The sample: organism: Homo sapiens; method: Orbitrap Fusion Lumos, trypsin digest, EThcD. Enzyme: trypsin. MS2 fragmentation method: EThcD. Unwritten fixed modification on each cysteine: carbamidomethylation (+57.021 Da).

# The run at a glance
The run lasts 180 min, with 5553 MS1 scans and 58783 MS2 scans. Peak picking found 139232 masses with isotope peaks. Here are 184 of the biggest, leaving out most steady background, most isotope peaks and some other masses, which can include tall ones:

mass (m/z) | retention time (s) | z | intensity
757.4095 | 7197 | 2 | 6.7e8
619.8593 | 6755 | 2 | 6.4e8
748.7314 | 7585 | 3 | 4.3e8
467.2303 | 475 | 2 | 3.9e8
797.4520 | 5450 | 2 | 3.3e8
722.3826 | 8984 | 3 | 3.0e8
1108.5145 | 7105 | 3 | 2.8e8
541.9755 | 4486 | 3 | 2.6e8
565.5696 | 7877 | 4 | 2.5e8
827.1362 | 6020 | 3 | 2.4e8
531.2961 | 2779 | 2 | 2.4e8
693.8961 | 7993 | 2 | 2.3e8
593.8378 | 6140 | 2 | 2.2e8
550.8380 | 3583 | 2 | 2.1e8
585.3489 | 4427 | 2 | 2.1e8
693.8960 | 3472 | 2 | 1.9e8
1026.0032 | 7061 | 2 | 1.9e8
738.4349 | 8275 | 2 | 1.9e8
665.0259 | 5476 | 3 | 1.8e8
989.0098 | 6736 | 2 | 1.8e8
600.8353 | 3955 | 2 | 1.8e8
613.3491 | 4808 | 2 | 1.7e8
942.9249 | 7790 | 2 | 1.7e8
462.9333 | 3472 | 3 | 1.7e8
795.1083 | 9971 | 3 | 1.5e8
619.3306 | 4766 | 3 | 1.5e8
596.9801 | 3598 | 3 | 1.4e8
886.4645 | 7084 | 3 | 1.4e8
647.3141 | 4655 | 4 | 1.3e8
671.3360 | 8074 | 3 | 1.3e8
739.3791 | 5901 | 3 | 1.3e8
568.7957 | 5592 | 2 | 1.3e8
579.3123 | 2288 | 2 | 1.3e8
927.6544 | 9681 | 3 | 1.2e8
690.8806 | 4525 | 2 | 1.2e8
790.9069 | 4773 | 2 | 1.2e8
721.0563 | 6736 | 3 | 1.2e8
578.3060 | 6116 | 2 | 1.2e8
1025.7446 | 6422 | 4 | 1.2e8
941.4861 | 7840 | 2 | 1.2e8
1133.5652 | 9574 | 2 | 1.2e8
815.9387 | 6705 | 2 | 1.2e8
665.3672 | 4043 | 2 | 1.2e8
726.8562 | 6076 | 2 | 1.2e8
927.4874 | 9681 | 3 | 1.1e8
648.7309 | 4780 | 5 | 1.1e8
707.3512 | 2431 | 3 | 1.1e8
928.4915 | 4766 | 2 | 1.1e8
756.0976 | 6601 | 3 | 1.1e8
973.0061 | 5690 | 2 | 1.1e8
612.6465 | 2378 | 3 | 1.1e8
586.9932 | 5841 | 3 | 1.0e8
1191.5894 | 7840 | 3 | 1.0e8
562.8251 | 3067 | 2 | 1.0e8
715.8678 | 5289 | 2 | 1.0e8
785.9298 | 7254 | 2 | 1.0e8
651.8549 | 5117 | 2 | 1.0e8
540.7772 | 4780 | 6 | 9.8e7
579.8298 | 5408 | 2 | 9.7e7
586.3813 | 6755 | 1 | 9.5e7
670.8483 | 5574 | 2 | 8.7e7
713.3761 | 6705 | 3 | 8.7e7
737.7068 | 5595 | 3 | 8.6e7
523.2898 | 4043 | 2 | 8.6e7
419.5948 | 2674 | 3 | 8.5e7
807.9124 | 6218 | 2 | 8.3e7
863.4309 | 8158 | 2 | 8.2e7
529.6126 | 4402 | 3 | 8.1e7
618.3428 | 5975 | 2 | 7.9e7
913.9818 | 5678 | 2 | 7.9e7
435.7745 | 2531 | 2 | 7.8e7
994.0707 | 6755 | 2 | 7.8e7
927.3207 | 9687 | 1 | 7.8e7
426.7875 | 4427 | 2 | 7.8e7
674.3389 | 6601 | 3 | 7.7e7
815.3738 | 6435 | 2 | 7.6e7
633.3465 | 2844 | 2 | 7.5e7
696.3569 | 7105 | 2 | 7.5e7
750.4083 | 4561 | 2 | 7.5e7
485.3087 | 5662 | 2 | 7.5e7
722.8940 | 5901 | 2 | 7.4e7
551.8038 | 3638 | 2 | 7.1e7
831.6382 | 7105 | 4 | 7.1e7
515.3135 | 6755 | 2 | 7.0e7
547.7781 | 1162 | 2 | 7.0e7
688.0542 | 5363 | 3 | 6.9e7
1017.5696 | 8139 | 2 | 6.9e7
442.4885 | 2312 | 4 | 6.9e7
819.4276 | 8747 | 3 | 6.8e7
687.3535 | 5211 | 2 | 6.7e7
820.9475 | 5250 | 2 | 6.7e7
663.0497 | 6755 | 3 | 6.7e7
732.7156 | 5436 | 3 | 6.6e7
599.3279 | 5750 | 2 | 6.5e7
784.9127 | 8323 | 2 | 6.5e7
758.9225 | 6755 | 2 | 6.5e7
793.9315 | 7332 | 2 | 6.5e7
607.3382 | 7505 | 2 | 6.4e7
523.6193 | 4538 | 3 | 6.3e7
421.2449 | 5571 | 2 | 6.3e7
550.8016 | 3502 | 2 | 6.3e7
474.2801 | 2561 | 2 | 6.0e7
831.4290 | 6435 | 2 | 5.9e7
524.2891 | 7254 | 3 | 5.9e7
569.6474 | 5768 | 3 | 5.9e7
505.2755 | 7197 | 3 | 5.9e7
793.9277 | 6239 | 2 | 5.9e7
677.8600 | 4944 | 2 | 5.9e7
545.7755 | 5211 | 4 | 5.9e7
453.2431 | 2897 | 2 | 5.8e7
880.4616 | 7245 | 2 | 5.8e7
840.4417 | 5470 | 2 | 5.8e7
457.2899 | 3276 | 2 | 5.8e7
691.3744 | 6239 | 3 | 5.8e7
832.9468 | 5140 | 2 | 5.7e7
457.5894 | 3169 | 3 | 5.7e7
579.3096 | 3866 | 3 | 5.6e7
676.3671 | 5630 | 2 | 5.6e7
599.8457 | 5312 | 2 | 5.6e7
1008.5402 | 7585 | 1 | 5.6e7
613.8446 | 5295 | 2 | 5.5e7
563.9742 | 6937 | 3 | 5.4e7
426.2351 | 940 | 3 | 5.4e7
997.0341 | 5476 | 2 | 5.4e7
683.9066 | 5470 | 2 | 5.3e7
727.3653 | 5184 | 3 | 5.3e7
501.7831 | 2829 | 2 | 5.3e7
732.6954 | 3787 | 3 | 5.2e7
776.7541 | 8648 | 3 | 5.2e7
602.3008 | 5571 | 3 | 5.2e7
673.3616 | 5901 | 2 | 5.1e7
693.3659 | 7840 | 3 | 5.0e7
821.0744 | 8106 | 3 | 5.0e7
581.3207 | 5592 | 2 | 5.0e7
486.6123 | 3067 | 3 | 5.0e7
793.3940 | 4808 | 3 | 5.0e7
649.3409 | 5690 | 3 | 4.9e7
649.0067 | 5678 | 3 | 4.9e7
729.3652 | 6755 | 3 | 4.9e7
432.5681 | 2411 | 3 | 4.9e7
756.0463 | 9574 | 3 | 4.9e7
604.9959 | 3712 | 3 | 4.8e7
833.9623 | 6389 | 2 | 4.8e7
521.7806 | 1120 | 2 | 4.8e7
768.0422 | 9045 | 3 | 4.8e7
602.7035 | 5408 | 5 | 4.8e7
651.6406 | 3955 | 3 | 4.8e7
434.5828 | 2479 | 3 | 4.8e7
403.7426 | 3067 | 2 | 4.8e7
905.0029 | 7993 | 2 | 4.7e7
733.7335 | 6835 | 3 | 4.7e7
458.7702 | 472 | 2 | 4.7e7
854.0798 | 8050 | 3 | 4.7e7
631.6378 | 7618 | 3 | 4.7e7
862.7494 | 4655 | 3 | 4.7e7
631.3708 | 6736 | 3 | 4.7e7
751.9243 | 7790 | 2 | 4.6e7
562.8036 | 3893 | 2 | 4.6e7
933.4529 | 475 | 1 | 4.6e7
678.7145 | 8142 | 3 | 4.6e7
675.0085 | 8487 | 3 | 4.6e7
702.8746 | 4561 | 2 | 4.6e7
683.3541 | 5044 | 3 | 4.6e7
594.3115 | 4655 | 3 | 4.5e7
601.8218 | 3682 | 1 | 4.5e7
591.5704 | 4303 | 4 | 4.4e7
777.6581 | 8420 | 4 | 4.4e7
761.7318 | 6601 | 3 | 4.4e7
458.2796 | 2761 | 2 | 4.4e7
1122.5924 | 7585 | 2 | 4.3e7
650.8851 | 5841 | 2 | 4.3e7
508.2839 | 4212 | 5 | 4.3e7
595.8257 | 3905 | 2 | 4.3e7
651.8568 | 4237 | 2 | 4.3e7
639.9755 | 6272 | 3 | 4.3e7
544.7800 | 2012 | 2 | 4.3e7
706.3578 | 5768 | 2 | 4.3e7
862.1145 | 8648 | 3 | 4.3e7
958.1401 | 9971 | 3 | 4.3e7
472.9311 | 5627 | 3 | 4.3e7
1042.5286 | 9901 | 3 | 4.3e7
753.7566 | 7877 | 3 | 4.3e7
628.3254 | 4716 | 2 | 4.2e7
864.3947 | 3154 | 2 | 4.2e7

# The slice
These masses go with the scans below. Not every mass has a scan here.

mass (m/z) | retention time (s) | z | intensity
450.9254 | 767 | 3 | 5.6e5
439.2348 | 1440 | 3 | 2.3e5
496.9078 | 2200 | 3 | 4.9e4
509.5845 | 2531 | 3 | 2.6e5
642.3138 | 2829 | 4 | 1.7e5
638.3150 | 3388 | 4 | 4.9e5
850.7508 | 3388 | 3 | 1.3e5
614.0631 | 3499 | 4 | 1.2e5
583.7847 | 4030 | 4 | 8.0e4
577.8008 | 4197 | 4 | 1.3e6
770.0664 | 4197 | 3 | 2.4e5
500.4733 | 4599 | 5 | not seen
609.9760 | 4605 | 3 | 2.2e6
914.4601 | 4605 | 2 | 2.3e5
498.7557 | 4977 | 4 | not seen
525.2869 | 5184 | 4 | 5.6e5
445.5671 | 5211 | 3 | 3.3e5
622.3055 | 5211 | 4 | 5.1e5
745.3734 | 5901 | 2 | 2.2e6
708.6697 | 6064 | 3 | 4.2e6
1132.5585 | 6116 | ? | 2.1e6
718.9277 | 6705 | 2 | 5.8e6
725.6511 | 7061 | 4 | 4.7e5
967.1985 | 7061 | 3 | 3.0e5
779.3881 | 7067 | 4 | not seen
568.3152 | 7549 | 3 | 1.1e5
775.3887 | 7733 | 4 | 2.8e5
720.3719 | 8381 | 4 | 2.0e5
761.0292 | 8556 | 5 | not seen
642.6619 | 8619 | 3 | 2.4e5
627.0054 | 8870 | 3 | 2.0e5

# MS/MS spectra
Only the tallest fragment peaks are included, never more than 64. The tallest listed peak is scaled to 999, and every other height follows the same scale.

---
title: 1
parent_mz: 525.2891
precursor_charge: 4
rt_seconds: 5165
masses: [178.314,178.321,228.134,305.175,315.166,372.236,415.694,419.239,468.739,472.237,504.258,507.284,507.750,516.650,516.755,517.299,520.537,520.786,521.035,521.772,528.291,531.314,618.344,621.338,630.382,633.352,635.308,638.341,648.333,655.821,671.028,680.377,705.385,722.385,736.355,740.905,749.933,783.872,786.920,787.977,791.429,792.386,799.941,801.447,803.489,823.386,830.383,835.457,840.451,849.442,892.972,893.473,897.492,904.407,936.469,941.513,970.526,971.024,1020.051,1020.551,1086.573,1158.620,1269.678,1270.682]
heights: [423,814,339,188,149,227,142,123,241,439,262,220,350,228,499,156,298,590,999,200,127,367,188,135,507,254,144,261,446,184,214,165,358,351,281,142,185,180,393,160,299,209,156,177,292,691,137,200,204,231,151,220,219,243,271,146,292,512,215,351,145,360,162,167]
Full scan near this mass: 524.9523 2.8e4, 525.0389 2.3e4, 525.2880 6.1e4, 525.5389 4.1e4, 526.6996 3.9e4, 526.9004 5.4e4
Peak assignments: 472.237 is internal-ETLQ; 507.284 is z9 2+; 520.786 is precursor-H2O 4+; 521.035 is precursor-NH3 4+; 621.338 is z11 2+; 633.352 is y17 3+; 671.028 is z18 3+; 801.447 is c7; 835.457 is c16 2+; 892.972 is c17 2+; 893.473 is c17 2+ 13C; 941.513 is z17 2+; 971.024 is c18 2+; 1086.573 is c10
First choice: AETLQQIGLDKLGLDGDRR 0.90

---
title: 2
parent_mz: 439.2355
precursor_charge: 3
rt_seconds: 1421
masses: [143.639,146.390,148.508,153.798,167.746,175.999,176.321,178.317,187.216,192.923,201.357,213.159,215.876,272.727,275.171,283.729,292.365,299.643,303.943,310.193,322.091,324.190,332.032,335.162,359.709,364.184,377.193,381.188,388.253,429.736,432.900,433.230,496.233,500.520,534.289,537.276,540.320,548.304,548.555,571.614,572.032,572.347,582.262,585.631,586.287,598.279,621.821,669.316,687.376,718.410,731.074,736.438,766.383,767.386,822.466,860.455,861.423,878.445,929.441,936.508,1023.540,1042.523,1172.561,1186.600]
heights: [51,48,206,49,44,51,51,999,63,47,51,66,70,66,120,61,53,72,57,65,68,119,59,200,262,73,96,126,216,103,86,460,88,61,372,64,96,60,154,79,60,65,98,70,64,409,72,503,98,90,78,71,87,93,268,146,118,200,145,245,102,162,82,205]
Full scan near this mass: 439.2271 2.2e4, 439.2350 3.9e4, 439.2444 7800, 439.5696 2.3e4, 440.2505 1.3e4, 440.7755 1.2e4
Peak assignments: 275.171 is c2; 299.643 is y5 2+; 324.190 is b5 2+; 335.162 is y6 2+; 359.709 is b6 2+; 381.188 is z3; 388.253 is c3; 433.230 is precursor-H2O 3+; 534.289 is b4; 582.262 is z5; 586.287 is z10 2+; 598.279 is y5; 669.316 is y6; 718.410 is b6; 766.383 is z7; 767.386 is z7+H; 822.466 is c7; 929.441 is z8; 936.508 is c8; 1023.540 is c9; 1042.523 is z9; 1186.600 is c10
First choice: KEIYIASNSYK 0.50; else KELYIASNSYK 0.50
These differ only by I and L, which have the same mass.

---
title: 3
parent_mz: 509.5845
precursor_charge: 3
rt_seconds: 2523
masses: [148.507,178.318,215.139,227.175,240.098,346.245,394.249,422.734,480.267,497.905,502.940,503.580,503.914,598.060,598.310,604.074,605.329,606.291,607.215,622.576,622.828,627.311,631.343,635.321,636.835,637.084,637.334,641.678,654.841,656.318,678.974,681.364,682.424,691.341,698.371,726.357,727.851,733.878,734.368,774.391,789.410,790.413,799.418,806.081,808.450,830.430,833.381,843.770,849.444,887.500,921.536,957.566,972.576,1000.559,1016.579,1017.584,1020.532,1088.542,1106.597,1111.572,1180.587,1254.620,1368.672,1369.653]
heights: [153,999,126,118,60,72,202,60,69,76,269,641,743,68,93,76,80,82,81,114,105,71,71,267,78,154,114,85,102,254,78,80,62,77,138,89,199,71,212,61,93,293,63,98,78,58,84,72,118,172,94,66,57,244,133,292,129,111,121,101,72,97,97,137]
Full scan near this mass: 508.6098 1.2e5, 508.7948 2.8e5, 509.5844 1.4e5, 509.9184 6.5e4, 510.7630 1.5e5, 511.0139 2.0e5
Peak assignments: 240.098 is b2-H2O; 503.580 is precursor-H2O 3+; 503.914 is precursor-H2O 3+ 13C; 607.215 is c5; 627.311 is z12 2+; 635.321 is y12 2+; 691.341 is z13 2+; 808.450 is z8; 833.381 is c7; 921.536 is z9; 1088.542 is c10; 1254.620 is z12+H; 1369.653 is c13
First choice: EQGCDLIVVGSHGR 0.99

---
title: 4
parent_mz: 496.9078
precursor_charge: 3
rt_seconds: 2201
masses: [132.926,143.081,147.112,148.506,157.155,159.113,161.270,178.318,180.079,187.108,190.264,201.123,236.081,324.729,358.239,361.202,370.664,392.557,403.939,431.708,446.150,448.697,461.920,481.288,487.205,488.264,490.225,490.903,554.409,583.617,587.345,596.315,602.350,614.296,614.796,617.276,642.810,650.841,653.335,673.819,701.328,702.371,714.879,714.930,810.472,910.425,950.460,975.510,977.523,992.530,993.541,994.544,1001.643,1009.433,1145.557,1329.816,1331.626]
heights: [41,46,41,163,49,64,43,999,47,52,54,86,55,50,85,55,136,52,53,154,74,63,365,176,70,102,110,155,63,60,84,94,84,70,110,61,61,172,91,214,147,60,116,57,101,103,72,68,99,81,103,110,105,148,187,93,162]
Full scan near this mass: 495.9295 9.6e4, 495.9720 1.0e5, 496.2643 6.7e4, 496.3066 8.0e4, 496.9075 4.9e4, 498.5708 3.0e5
Peak assignments: 143.081 is b2; 370.664 is y6 2+; 481.288 is c5; 490.225 is y4; 490.903 is precursor-H2O 3+; 596.315 is c6; 617.276 is y11 2+; 653.335 is c7; 673.819 is y12 2+; 701.328 is z13 2+; 910.425 is y8; 1009.433 is z9; 1145.557 is c11; 1331.626 is c13
First choice: AALAHDGLSYEDAR 0.99

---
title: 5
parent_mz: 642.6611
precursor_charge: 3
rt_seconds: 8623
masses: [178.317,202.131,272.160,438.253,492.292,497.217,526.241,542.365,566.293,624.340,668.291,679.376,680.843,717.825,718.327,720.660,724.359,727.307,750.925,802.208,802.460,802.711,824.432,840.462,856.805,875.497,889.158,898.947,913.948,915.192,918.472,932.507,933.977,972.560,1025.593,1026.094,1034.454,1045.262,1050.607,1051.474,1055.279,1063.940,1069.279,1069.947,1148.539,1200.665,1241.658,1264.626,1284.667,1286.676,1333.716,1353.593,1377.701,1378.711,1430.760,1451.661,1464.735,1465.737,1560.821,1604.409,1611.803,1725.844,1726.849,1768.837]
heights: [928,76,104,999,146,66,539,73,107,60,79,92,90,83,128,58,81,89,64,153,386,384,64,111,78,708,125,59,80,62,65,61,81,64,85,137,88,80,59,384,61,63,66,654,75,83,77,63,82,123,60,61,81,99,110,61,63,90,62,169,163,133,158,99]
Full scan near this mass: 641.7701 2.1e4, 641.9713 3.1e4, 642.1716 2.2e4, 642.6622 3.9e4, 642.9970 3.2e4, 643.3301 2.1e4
Peak assignments: 202.131 is z2; 438.253 is y8 2+; 497.217 is c4; 566.293 is y5; 679.376 is y6; 727.307 is c6; 824.432 is y15 2+; 875.497 is y8; 972.560 is z9; 1034.454 is b9-NH3; 1051.474 is b9; 1200.665 is z11; 1264.626 is c11; 1377.701 is c12; 1378.711 is c12 13C; 1430.760 is z13; 1464.735 is c13; 1465.737 is c13 13C; 1560.821 is y14; 1611.803 is c14; 1725.844 is c15; 1726.849 is c15 13C
First choice: MFSNTEDLLPVISFNAK 0.99

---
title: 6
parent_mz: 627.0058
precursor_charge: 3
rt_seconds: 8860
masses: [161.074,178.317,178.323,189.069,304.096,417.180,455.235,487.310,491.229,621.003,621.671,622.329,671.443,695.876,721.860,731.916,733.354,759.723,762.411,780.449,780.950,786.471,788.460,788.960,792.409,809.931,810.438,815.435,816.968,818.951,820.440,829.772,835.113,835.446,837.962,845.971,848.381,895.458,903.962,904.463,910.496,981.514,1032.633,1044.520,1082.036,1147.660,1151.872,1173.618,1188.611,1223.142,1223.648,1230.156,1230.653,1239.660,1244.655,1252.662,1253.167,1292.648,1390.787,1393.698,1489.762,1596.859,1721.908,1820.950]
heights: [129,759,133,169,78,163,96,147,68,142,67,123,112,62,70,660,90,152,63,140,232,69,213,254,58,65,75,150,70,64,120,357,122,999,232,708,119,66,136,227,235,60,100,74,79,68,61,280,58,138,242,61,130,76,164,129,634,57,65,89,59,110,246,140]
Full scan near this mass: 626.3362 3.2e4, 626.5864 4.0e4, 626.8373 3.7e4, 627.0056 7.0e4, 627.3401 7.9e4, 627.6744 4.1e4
Peak assignments: 161.074 is a2; 189.069 is b2; 304.096 is b3; 417.180 is b4; 487.310 is z4; 491.229 is c5; 621.003 is precursor-H2O 3+; 731.916 is y13 2+; 733.354 is c7; 780.449 is z14 2+; 780.950 is z14 2+ 13C; 788.460 is y14 2+; 788.960 is y14 2+ 13C; 837.962 is z15 2+; 845.971 is y15 2+; 848.381 is c8; 1032.633 is z9; 1147.660 is z10; 1292.648 is c12; 1390.787 is z12+H; 1393.698 is c13; 1721.908 is c16
First choice: GMDLGELDLIAFTSLKR 0.99

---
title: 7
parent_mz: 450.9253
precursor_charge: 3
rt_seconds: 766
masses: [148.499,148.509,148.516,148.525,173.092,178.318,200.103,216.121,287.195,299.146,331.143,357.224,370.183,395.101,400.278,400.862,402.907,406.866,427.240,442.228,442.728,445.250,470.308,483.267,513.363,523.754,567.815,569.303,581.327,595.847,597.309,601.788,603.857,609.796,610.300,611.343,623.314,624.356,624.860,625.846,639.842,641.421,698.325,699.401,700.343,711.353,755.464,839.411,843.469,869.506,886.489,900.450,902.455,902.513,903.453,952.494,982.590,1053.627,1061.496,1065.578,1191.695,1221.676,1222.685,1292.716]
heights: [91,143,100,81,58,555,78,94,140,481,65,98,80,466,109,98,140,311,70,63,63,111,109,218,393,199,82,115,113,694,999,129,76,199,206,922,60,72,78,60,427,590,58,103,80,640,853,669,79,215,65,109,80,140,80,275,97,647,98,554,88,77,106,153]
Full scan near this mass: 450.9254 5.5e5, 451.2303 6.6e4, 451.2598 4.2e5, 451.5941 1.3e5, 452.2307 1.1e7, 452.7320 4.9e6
Peak assignments: 287.195 is z2; 299.146 is c3; 370.183 is c4; 400.278 is z3; 402.907 is y10 3+; 445.250 is precursor-NH3 3+; 483.267 is c5; 513.363 is z4; 595.847 is z10 2+; 597.309 is c6; 603.857 is y10 2+; 611.343 is c11 2+; 624.356 is z11 2+; 624.860 is z11 2+ 13C; 641.421 is z5; 711.353 is c7; 755.464 is z6; 839.411 is c8; 869.506 is z7; 952.494 is c9; 982.590 is z8; 1053.627 is z9; 1065.578 is c10; 1191.695 is z10+H; 1221.676 is c11; 1222.685 is c11 13C
First choice: SGHALNNQLLRK 0.50; else SGHALNNQLIRK 0.50
These differ only by I and L, which have the same mass.

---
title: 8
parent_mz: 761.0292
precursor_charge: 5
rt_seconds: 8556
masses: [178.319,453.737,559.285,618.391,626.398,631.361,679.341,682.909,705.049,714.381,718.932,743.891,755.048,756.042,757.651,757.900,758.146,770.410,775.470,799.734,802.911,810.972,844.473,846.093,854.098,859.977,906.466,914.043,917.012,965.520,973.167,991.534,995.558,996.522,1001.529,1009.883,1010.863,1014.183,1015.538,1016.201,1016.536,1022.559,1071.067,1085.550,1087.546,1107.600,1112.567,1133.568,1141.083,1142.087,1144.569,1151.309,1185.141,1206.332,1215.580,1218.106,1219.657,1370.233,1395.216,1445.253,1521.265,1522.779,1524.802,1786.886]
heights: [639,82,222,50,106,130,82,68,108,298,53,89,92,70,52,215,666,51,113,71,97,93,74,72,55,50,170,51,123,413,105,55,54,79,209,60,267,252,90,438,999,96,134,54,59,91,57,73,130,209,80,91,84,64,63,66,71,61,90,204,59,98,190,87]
Peak assignments: 618.391 is z11 2+; 626.398 is y11 2+; 682.909 is z12 2+; 775.470 is c7; 1009.883 is z28 3+; 1151.309 is z32 3+; 1219.657 is c23 2+; 1524.802 is b29 2+
First choice: IGYLPITDATPLLVAHNNGLFEAEGIKAERPVLLR 0.60; else something else 0.40

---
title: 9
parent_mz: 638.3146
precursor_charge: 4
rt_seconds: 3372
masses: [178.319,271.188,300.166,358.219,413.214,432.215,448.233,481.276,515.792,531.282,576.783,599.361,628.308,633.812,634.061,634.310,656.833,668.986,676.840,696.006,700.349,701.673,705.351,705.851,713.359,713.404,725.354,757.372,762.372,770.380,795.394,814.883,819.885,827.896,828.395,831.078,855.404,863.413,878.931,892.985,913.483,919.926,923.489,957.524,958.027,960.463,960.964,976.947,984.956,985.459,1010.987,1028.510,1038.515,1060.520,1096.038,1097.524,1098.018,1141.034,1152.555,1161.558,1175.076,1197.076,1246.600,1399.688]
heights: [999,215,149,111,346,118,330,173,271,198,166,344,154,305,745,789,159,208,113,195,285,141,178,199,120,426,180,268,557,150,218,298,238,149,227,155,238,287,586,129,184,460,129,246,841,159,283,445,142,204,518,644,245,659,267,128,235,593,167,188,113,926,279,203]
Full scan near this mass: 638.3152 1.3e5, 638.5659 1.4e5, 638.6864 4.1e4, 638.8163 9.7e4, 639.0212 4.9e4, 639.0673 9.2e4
Peak assignments: 271.188 is c2; 358.219 is c3; 413.214 is b7 2+; 432.215 is z4; 448.233 is y4; 531.282 is z5; 576.783 is z10 2+; 599.361 is c5; 628.308 is y11 2+; 633.812 is precursor-H2O 4+; 634.061 is precursor-NH3 4+; 634.310 is precursor-NH3 4+ 13C; 656.833 is c12 2+; 676.840 is z12 2+; 700.349 is c13 2+; 701.673 is b19 3+; 705.351 is z13 2+; 705.851 is z13 2+ 13C; 713.359 is y13 2+; 713.404 is c6; 725.354 is b20 3+; 757.372 is c14 2+; 762.372 is z14 2+; 770.380 is y14 2+; 795.394 is z7; 814.883 is c15 2+; 819.885 is z15 2+; 827.896 is y15 2+; 828.395 is y15 2+ 13C; 855.404 is z16 2+; 863.413 is y16 2+; 878.931 is c16 2+; 913.483 is c8; 919.926 is z17 2+; 923.489 is z8; 960.463 is c17 2+; 960.964 is c17 2+ 13C; 976.947 is z18 2+; 984.956 is y18 2+; 985.459 is y18 2+ 13C; 1010.987 is c18 2+; 1028.510 is c9; 1038.515 is z9; 1060.520 is c19 2+; 1096.038 is c20 2+; 1097.524 is z20 2+; 1098.018 is z20 2+ 13C; 1141.034 is z21 2+; 1152.555 is z10; 1161.558 is c21 2+; 1197.076 is c22 2+; 1399.688 is c13
First choice: RPSIQNEADNGLSNDKYTVAMAR 0.98

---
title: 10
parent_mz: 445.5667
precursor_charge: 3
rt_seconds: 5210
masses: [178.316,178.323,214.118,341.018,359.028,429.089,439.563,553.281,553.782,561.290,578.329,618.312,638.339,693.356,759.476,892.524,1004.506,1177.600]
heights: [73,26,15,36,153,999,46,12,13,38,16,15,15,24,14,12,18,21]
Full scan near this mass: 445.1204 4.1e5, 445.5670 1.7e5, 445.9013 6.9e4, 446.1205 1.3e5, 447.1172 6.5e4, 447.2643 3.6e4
Peak assignments: 214.118 is b2; 439.563 is precursor-H2O 3+; 553.281 is z9 2+; 553.782 is z9 2+ 13C; 561.290 is y9 2+; 578.329 is c5; 618.312 is y10 2+; 693.356 is c6; 1004.506 is z8; 1177.600 is c10
First choice: VNTFVDFLSHR 0.90

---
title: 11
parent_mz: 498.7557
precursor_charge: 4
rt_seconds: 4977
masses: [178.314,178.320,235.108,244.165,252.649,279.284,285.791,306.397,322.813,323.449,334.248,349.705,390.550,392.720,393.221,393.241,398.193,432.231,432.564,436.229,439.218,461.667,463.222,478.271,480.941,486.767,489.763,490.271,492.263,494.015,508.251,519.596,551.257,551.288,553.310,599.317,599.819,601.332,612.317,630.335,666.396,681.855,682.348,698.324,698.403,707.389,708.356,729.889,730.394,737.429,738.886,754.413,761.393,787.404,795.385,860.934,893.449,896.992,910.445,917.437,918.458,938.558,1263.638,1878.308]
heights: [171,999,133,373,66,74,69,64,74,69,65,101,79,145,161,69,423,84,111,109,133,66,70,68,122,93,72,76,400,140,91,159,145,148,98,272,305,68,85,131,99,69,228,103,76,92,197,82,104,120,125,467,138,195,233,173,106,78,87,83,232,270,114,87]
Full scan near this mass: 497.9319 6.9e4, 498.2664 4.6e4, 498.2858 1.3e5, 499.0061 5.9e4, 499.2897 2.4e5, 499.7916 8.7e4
Peak assignments: 398.193 is y6 2+; 432.231 is b12 3+; 432.564 is b12 3+ 13C; 436.229 is y3; 486.767 is c9 2+; 519.596 is b14 3+; 551.257 is y4; 551.288 is c10 2+; 599.317 is b11 2+; 599.819 is b11 2+ 13C; 630.335 is c6; 682.348 is z11 2+; 698.324 is y5; 729.889 is c13 2+; 730.394 is c13 2+ 13C; 787.404 is c14 2+; 795.385 is y6; 860.934 is c15 2+; 893.449 is z7+H; 910.445 is z15 2+; 918.458 is y15 2+
First choice: VGTAFHKVDEIPFDFNR 0.99

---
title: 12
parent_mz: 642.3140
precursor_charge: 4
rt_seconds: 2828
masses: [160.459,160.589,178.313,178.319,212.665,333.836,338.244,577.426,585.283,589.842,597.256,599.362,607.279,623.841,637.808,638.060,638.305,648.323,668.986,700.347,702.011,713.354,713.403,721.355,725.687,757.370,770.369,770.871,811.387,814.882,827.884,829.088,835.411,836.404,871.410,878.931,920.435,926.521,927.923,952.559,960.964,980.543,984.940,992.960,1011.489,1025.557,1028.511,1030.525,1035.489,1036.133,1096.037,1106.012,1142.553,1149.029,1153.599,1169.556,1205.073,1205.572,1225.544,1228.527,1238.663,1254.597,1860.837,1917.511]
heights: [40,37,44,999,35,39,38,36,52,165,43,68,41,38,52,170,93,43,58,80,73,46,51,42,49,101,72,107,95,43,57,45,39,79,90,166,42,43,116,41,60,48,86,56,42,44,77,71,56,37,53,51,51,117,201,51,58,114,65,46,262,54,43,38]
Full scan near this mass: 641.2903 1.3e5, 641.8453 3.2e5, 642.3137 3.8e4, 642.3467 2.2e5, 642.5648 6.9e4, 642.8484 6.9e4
Relative to scan 9, this peptide measures about 16.00 Da heavier. Shared peaks include that scan's c5, c6, c9, c13 2+, c14 2+, c15 2+, c16 2+ and c20 2+. Shifted by that mass, divided by the ion's charge: scan 9's c21 2+ to 1169.556, c22 2+ to 1205.073, y13 2+ to 721.355, y16 2+ to 871.410, y18 2+ to 992.960.
Peak assignments: 599.362 is c5; 637.808 is precursor-H2O 4+; 638.060 is precursor-NH3 4+; 638.305 is precursor-NH3 4+ 13C; 648.323 is z6; 700.347 is c13 2+; 713.354 is z13 2+; 713.403 is c6; 721.355 is y13 2+; 757.370 is c14 2+; 770.369 is z14 2+; 770.871 is z14 2+ 13C; 811.387 is z7; 814.882 is c15 2+; 827.884 is z15 2+; 871.410 is y16 2+; 878.931 is c16 2+; 927.923 is z17 2+; 984.940 is z18 2+; 992.960 is y18 2+; 1011.489 is b9; 1028.511 is c9; 1096.037 is c20 2+; 1142.553 is c10; 1149.029 is z21 2+; 1169.556 is c21 2+; 1205.073 is c22 2+; 1205.572 is y22 2+
First choice: RPSIQNEADNGLSNDKYTVAM[Oxidation]AR 0.99

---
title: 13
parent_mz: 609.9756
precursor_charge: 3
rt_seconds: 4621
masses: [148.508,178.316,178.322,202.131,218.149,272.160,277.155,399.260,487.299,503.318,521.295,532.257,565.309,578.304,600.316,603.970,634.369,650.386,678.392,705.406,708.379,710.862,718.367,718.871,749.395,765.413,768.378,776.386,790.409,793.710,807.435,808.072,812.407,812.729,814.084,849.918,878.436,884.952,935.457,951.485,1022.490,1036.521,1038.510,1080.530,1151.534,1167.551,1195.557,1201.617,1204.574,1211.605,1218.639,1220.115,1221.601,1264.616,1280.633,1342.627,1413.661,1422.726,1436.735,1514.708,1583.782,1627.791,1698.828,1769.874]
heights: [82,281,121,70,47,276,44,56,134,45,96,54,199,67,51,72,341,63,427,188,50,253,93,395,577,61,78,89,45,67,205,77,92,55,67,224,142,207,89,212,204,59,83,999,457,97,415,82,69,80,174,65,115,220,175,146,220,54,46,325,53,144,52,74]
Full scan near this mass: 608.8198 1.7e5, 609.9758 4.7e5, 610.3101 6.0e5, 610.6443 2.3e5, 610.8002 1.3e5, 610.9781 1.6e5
Peak assignments: 202.131 is z2; 218.149 is y2; 277.155 is b2; 487.299 is z5; 503.318 is y5; 532.257 is b9 2+; 565.309 is c4; 603.970 is precursor-H2O 3+; 634.369 is z6; 650.386 is y6; 678.392 is c5; 710.862 is z13 2+; 718.871 is y13 2+; 749.395 is z7; 765.413 is y7; 768.378 is z14 2+; 776.386 is y14 2+; 790.409 is b6; 807.435 is c6; 849.918 is c15 2+; 878.436 is z8; 935.457 is z9; 951.485 is y9; 1022.490 is z10; 1038.510 is y10; 1080.530 is c9; 1151.534 is z11; 1167.551 is y11; 1195.557 is c10; 1264.616 is z12; 1280.633 is y12; 1342.627 is c11; 1413.661 is c12; 1436.735 is y13; 1514.708 is c13; 1627.791 is c14; 1698.828 is c15
First choice: IYDRIESGEDFATLAK 0.99

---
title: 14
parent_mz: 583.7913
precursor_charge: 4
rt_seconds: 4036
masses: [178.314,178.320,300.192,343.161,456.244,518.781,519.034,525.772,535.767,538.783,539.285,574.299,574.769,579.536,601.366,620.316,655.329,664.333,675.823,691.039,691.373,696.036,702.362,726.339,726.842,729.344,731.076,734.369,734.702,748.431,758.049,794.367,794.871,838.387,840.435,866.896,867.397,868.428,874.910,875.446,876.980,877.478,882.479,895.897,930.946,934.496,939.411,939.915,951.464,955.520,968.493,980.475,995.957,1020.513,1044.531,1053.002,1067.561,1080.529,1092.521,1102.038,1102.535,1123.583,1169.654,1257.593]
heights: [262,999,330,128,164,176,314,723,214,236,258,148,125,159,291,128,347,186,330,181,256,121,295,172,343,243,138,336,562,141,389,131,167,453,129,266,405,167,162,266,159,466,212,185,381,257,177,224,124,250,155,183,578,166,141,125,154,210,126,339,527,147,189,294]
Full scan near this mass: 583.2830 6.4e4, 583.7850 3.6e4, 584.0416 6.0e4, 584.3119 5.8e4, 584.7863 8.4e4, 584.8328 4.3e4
Peak assignments: 343.161 is b3; 456.244 is b4; 538.783 is z10 2+; 539.285 is z10 2+ 13C; 579.536 is precursor-NH3 4+; 601.366 is c5; 620.316 is z11 2+; 726.339 is c12 2+; 729.344 is b19 3+; 734.369 is z19 3+; 734.702 is z19 3+ 13C; 748.431 is c6; 794.871 is c13 2+; 838.387 is c14 2+; 866.896 is z15 2+; 867.397 is z15 2+ 13C; 874.910 is y15 2+; 877.478 is c7; 882.479 is z8; 895.897 is c15 2+; 930.946 is z16 2+; 934.496 is c8; 939.411 is c16 2+; 939.915 is c16 2+ 13C; 955.520 is y9; 995.957 is c17 2+; 1102.038 is c19 2+; 1102.535 is c19 2+ 13C; 1257.593 is c10
First choice: DNIIKFEGCYHGHSDSLLVK 0.50; else DNILKFEGCYHGHSDSLLVK 0.50
These differ only by I and L, which have the same mass.

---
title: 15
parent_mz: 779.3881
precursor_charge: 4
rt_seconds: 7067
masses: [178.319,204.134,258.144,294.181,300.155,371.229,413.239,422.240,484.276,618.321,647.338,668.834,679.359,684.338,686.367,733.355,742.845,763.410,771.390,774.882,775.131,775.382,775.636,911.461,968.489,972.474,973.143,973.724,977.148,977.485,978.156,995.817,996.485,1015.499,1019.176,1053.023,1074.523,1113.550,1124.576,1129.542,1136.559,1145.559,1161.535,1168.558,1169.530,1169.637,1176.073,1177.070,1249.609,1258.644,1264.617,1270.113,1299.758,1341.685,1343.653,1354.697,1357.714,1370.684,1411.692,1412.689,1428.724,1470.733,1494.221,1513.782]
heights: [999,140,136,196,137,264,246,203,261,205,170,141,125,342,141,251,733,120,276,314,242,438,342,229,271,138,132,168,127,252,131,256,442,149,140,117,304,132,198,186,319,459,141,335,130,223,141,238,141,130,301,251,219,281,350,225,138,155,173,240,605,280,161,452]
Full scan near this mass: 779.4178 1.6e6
Peak assignments: 258.144 is internal-SGL; 618.321 is c7; 668.834 is z12 2+; 684.338 is c18 3+; 733.355 is z13 2+; 763.410 is z7; 774.882 is precursor-H2O 4+; 775.131 is precursor-NH3 4+; 775.382 is precursor-NH3 4+ 13C; 775.636 is precursor-NH3 4+ 13C2; 968.489 is c17 2+; 977.148 is y26 3+; 977.485 is y9-NH3; 995.817 is c27 3+; 996.485 is z17 2+; 1053.023 is z18 2+; 1124.576 is c11; 1168.558 is b21 2+; 1176.073 is z20 2+; 1177.070 is c21 2+; 1249.609 is z21 2+; 1270.113 is c23 2+; 1343.653 is c24 2+; 1412.689 is y25-H2O 2+
First choice: GQSSGLAFVM[Oxidation]LKPWDERDSSQSVFEVAK 0.99
Another precursor seems to contribute: AEVIAYNDFIQFK [z=2] - 294.181 is y2; 300.155 is b3; 413.239 is b4; 422.240 is y3; 484.276 is b5; 647.338 is b6; 911.461 is y7; 1074.523 is y8; 1136.559 is b10; 1145.559 is y9; 1258.644 is y10; 1264.617 is b11; 1357.714 is y11; 1411.692 is b12

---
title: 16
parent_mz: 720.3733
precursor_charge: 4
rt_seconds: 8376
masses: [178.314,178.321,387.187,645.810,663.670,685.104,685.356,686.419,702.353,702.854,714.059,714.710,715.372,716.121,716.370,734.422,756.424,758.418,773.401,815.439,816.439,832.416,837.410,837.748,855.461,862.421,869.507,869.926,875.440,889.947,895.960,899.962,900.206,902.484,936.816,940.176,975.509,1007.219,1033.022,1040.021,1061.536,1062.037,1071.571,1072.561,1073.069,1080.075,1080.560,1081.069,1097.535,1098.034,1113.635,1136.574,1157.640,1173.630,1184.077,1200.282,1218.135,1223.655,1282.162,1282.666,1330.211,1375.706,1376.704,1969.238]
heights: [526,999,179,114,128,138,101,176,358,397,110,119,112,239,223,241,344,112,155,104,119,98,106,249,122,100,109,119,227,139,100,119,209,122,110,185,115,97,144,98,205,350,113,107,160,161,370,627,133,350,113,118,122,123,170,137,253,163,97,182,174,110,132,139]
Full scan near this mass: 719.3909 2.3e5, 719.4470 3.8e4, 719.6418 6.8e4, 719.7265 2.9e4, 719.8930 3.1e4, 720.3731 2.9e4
Peak assignments: 686.419 is c8; 716.121 is precursor-NH3 4+; 716.370 is precursor-NH3 4+ 13C; 756.424 is y7-H2O; 758.418 is z7; 815.439 is z8; 837.410 is y24 3+; 837.748 is y24 3+ 13C; 869.926 is y16 2+; 975.509 is z18 2+; 1033.022 is c20 2+; 1040.021 is z19 2+; 1061.536 is c21 2+; 1062.037 is c21 2+ 13C; 1097.535 is z20 2+; 1136.574 is z11; 1157.640 is c12; 1218.135 is c24 2+; 1282.162 is c25 2+; 1282.666 is c25 2+ 13C
First choice: AAIIGAATDEVKEIESQYASGLVTQGEK 0.90

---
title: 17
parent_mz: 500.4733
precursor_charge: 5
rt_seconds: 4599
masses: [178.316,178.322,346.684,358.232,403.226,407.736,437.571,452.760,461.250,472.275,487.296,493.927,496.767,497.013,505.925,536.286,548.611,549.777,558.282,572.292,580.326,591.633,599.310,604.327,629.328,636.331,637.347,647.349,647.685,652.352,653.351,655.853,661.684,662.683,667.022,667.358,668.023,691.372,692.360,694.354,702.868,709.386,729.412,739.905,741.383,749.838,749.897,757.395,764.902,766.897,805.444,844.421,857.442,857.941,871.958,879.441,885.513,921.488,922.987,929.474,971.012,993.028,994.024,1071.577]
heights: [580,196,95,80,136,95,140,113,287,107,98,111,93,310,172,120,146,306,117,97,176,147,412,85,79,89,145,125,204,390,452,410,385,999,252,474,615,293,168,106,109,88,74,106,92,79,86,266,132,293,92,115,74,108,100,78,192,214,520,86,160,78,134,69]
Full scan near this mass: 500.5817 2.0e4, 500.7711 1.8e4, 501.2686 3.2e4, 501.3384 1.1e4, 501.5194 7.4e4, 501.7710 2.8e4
Peak assignments: none
First choice: not identified

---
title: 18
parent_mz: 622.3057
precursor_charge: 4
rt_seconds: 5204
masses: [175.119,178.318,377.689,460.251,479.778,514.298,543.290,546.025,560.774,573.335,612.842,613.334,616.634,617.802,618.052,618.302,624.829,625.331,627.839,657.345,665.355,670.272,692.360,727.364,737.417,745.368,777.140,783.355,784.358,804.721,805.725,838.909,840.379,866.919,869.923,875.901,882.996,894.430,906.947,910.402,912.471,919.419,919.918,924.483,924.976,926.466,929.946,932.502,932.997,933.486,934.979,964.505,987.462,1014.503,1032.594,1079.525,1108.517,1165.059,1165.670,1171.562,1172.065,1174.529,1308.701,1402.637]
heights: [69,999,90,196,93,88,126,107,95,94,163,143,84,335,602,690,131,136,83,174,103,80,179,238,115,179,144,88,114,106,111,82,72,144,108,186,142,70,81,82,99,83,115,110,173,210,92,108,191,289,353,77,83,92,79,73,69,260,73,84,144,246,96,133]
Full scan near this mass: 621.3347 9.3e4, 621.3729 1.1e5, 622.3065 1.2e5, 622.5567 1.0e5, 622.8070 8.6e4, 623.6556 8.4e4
Peak assignments: 175.119 is y1; 514.298 is c5; 543.290 is z9 2+; 617.802 is precursor-H2O 4+; 618.052 is precursor-NH3 4+; 618.302 is precursor-NH3 4+ 13C; 657.345 is z11 2+; 665.355 is y11 2+; 737.417 is z6; 745.368 is y12 2+; 866.919 is y14 2+; 875.901 is c16 2+; 894.430 is z15 2+; 919.419 is c17 2+; 919.918 is c17 2+ 13C; 929.946 is z16 2+; 987.462 is z17 2+; 1014.503 is c10; 1079.525 is z19 2+; 1108.517 is c20 2+; 1165.059 is c21 2+; 1171.562 is z21 2+; 1172.065 is z21 2+ 13C; 1174.529 is c11; 1402.637 is c13
First choice: QSPLADAAGWCEVNPHSLQHLR 0.99

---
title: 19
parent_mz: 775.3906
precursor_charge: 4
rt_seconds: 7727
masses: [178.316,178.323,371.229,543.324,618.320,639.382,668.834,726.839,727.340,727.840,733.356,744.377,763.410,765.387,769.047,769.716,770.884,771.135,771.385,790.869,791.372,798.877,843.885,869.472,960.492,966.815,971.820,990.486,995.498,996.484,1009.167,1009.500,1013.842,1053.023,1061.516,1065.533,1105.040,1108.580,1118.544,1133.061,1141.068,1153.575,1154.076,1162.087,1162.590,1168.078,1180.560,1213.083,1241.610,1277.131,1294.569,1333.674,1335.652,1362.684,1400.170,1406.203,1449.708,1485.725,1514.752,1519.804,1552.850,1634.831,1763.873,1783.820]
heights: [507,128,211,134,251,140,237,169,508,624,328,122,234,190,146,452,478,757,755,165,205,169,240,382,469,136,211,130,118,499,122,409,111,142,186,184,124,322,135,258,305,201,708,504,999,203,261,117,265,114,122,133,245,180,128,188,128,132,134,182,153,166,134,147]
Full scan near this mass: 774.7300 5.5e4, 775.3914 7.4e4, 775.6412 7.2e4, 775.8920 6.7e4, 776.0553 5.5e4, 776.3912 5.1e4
Against scan 15, the neutral mass is about 15.99 Da lighter. The peaks in common include scan 15's c7, z7, z12 2+, z13 2+ and z17 2+. Moved by the same mass, divided by the ion's charge: that scan's c11 to 1108.580, c17 2+ to 960.492, c24 2+ to 1335.652, c27 3+ to 990.486, y26 3+ to 971.820.
Peak assignments: 618.320 is c7; 668.834 is z12 2+; 733.356 is z13 2+; 763.410 is z7; 765.387 is c8; 770.884 is precursor-H2O 4+; 771.135 is precursor-NH3 4+; 771.385 is precursor-NH3 4+ 13C; 790.869 is z14 2+; 791.372 is z14 2+ 13C; 798.877 is y14 2+; 960.492 is c17 2+; 966.815 is c26 3+; 971.820 is y26 3+; 990.486 is c27 3+; 995.498 is c10; 996.484 is z17 2+; 1009.167 is z27 3+; 1009.500 is b18 2+; 1061.516 is c19 2+; 1065.533 is z10; 1105.040 is c20 2+; 1108.580 is c11; 1118.544 is z19 2+; 1168.078 is z20 2+; 1180.560 is z11; 1241.610 is z21 2+; 1277.131 is z22 2+; 1333.674 is z23 2+; 1335.652 is c24 2+; 1400.170 is c25 2+; 1449.708 is c26 2+; 1519.804 is c14; 1634.831 is c15; 1763.873 is c16
First choice: GQSSGLAFVMLKPWDERDSSQSVFEVAK 0.99

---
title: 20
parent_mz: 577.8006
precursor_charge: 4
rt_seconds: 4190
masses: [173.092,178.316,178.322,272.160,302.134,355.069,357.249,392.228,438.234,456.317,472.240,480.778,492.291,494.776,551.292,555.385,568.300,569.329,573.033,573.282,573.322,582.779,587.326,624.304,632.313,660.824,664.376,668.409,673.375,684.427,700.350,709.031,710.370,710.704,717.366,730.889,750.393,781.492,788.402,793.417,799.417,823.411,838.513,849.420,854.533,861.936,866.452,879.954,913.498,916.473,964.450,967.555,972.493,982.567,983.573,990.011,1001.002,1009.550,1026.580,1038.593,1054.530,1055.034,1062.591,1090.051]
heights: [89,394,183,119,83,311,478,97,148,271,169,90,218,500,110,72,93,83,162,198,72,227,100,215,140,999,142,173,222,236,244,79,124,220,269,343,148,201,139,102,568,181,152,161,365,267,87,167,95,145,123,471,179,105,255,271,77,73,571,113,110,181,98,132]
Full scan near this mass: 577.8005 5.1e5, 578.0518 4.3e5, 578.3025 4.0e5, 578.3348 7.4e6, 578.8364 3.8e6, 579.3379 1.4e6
Peak assignments: 438.234 is b8 2+; 494.776 is b9 2+; 551.292 is c5; 582.779 is y10 2+; 587.326 is z5; 624.304 is z11 2+; 632.313 is y11 2+; 660.824 is y12 2+; 664.376 is c6; 673.375 is c13 2+; 710.370 is z20 3+; 710.704 is z20 3+ 13C; 717.366 is y13 2+; 730.889 is c14 2+; 788.402 is c15 2+; 793.417 is c7; 823.411 is z15 2+; 849.420 is z7; 861.936 is c16 2+; 879.954 is z16 2+; 916.473 is y17 2+; 964.450 is z8; 972.493 is z18 2+; 990.011 is c18 2+; 1001.002 is z19 2+; 1054.530 is c19 2+; 1055.034 is c19 2+ 13C; 1062.591 is c10; 1090.051 is c20 2+
First choice: YKGQGLEVIGVPSDDFKQEAK 0.99

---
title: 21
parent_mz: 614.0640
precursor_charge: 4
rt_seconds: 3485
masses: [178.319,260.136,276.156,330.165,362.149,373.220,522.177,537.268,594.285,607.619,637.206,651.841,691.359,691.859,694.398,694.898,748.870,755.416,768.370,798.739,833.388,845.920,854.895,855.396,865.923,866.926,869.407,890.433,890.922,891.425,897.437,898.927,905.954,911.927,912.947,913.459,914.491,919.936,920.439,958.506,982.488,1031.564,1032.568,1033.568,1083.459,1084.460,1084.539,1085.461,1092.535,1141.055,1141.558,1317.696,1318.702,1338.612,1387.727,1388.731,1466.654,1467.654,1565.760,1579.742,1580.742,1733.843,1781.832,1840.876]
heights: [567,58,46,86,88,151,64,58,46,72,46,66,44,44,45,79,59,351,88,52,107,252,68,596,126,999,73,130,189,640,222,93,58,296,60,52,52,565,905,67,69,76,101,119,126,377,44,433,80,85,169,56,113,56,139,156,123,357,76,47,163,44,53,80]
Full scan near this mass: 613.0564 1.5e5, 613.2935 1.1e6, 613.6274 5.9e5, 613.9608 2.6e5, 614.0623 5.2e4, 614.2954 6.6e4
Peak assignments: 537.268 is c10 2+; 651.841 is c12 2+; 691.359 is z12 2+; 691.859 is z12 2+ 13C; 748.870 is z13 2+; 913.459 is y16 2+; 958.506 is c9; 1141.055 is z21 2+; 1141.558 is z21 2+ 13C
First choice: RNAASQALEDTKSDIGWGHQIR 0.60; else something else 0.40

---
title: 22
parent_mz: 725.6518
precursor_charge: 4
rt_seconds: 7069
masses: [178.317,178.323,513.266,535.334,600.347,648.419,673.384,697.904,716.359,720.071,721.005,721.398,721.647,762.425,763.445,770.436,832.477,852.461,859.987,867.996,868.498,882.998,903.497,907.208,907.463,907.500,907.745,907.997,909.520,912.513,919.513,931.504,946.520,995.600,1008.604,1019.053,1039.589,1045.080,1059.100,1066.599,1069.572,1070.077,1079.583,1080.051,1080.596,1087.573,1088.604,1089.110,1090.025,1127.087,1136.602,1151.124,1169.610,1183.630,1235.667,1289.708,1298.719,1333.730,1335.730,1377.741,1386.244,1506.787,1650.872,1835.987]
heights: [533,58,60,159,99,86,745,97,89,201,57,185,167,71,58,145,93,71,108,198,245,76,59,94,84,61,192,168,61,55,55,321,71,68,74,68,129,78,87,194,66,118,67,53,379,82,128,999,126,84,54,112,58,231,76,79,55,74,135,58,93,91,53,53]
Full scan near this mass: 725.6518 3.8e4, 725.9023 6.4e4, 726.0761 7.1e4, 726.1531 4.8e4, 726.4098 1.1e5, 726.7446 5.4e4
Peak assignments: 535.334 is c5; 600.347 is z6; 648.419 is c6; 697.904 is z13 2+; 721.398 is precursor-NH3 4+; 721.647 is precursor-NH3 4+ 13C; 762.425 is z14 2+; 763.445 is c7; 770.436 is y14 2+; 882.998 is z16 2+; 919.513 is y17 2+; 931.504 is c17 2+; 1019.053 is z19 2+; 1039.589 is z10; 1069.572 is z20 2+; 1070.077 is z20 2+ 13C; 1079.583 is c10; 1127.087 is z21 2+; 1136.602 is c11; 1151.124 is c21 2+; 1169.610 is b22-NH3 2+; 1183.630 is z22 2+; 1289.708 is z24 2+; 1377.741 is c13; 1506.787 is c14
First choice: APHVLLDTTNGQIEIELDPVKAPISTK 0.90

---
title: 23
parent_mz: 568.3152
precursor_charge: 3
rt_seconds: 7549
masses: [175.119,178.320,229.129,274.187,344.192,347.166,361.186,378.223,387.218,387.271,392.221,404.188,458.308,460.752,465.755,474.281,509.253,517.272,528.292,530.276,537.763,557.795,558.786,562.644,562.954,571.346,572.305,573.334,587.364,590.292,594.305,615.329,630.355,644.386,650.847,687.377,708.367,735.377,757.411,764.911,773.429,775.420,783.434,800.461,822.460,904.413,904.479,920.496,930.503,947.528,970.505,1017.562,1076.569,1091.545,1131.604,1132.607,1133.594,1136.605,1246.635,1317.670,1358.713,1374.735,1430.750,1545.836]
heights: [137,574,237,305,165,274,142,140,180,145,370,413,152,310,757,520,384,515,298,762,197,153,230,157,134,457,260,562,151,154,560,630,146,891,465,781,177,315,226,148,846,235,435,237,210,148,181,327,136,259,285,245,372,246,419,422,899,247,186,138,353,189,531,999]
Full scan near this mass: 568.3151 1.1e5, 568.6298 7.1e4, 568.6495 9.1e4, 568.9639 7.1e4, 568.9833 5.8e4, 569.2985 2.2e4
Peak assignments: 175.119 is y1; 229.129 is y3-NH3 2+; 274.187 is c2; 344.192 is c6 2+; 387.218 is y6 2+; 387.271 is c3; 392.221 is b7 2+; 458.308 is c4; 460.752 is y7 2+; 465.755 is b8 2+; 474.281 is y3; 530.276 is b9 2+; 558.786 is b10 2+; 571.346 is z4; 573.334 is c5; 587.364 is y4; 615.329 is b11 2+; 644.386 is y5; 687.377 is c6; 708.367 is b12 2+; 757.411 is z6; 764.911 is b13 2+; 773.429 is y6; 783.434 is b7; 800.461 is c7; 904.479 is z7; 920.496 is y7; 930.503 is b8; 947.528 is c8; 1017.562 is z8; 1076.569 is c9; 1131.604 is z9; 1132.607 is z9+H; 1133.594 is c10; 1246.635 is z10; 1317.670 is z11; 1430.750 is z12; 1545.836 is c13
First choice: KQLADNLFEGLWLR 0.99
Another precursor seems to contribute: SNQLFQEGLGLLDNR [z=3] - 404.188 is y3; 517.272 is y4; 590.292 is b5; 630.355 is y5; 904.413 is b8; 1374.735 is y12

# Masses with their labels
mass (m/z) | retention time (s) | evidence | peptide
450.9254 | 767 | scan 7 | SGHALNNQLLRK (I or L uncertain)
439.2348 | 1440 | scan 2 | KEIYIASNSYK (I or L uncertain)
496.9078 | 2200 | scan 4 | AALAHDGLSYEDAR
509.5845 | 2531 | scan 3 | EQGCDLIVVGSHGR
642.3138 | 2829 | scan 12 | RPSIQNEADNGLSNDKYTVAM[Oxidation]AR
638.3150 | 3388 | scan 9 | RPSIQNEADNGLSNDKYTVAMAR
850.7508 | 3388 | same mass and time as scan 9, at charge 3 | RPSIQNEADNGLSNDKYTVAMAR
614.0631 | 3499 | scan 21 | RNAASQALEDTKSDIGWGHQIR (uncertain)
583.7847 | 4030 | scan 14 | DNIIKFEGCYHGHSDSLLVK (I or L uncertain)
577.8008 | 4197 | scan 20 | YKGQGLEVIGVPSDDFKQEAK
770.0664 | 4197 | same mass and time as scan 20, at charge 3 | YKGQGLEVIGVPSDDFKQEAK
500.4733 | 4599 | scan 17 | unknown
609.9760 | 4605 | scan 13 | IYDRIESGEDFATLAK
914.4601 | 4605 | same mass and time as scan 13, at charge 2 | IYDRIESGEDFATLAK
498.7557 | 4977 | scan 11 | VGTAFHKVDEIPFDFNR
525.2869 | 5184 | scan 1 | AETLQQIGLDKLGLDGDRR
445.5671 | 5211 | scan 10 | VNTFVDFLSHR
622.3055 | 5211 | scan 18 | QSPLADAAGWCEVNPHSLQHLR
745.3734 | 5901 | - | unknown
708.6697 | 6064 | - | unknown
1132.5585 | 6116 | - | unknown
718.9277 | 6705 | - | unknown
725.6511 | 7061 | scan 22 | APHVLLDTTNGQIEIELDPVKAPISTK
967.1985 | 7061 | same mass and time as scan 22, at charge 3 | APHVLLDTTNGQIEIELDPVKAPISTK
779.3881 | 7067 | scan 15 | GQSSGLAFVM[Oxidation]LKPWDERDSSQSVFEVAK
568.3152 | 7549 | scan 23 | KQLADNLFEGLWLR
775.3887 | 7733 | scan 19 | GQSSGLAFVMLKPWDERDSSQSVFEVAK
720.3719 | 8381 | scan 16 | AAIIGAATDEVKEIESQYASGLVTQGEK
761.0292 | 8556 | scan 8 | IGYLPITDATPLLVAHNNGLFEAEGIKAERPVLLR (uncertain)
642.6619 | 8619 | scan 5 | MFSNTEDLLPVISFNAK
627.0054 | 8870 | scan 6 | GMDLGELDLIAFTSLKR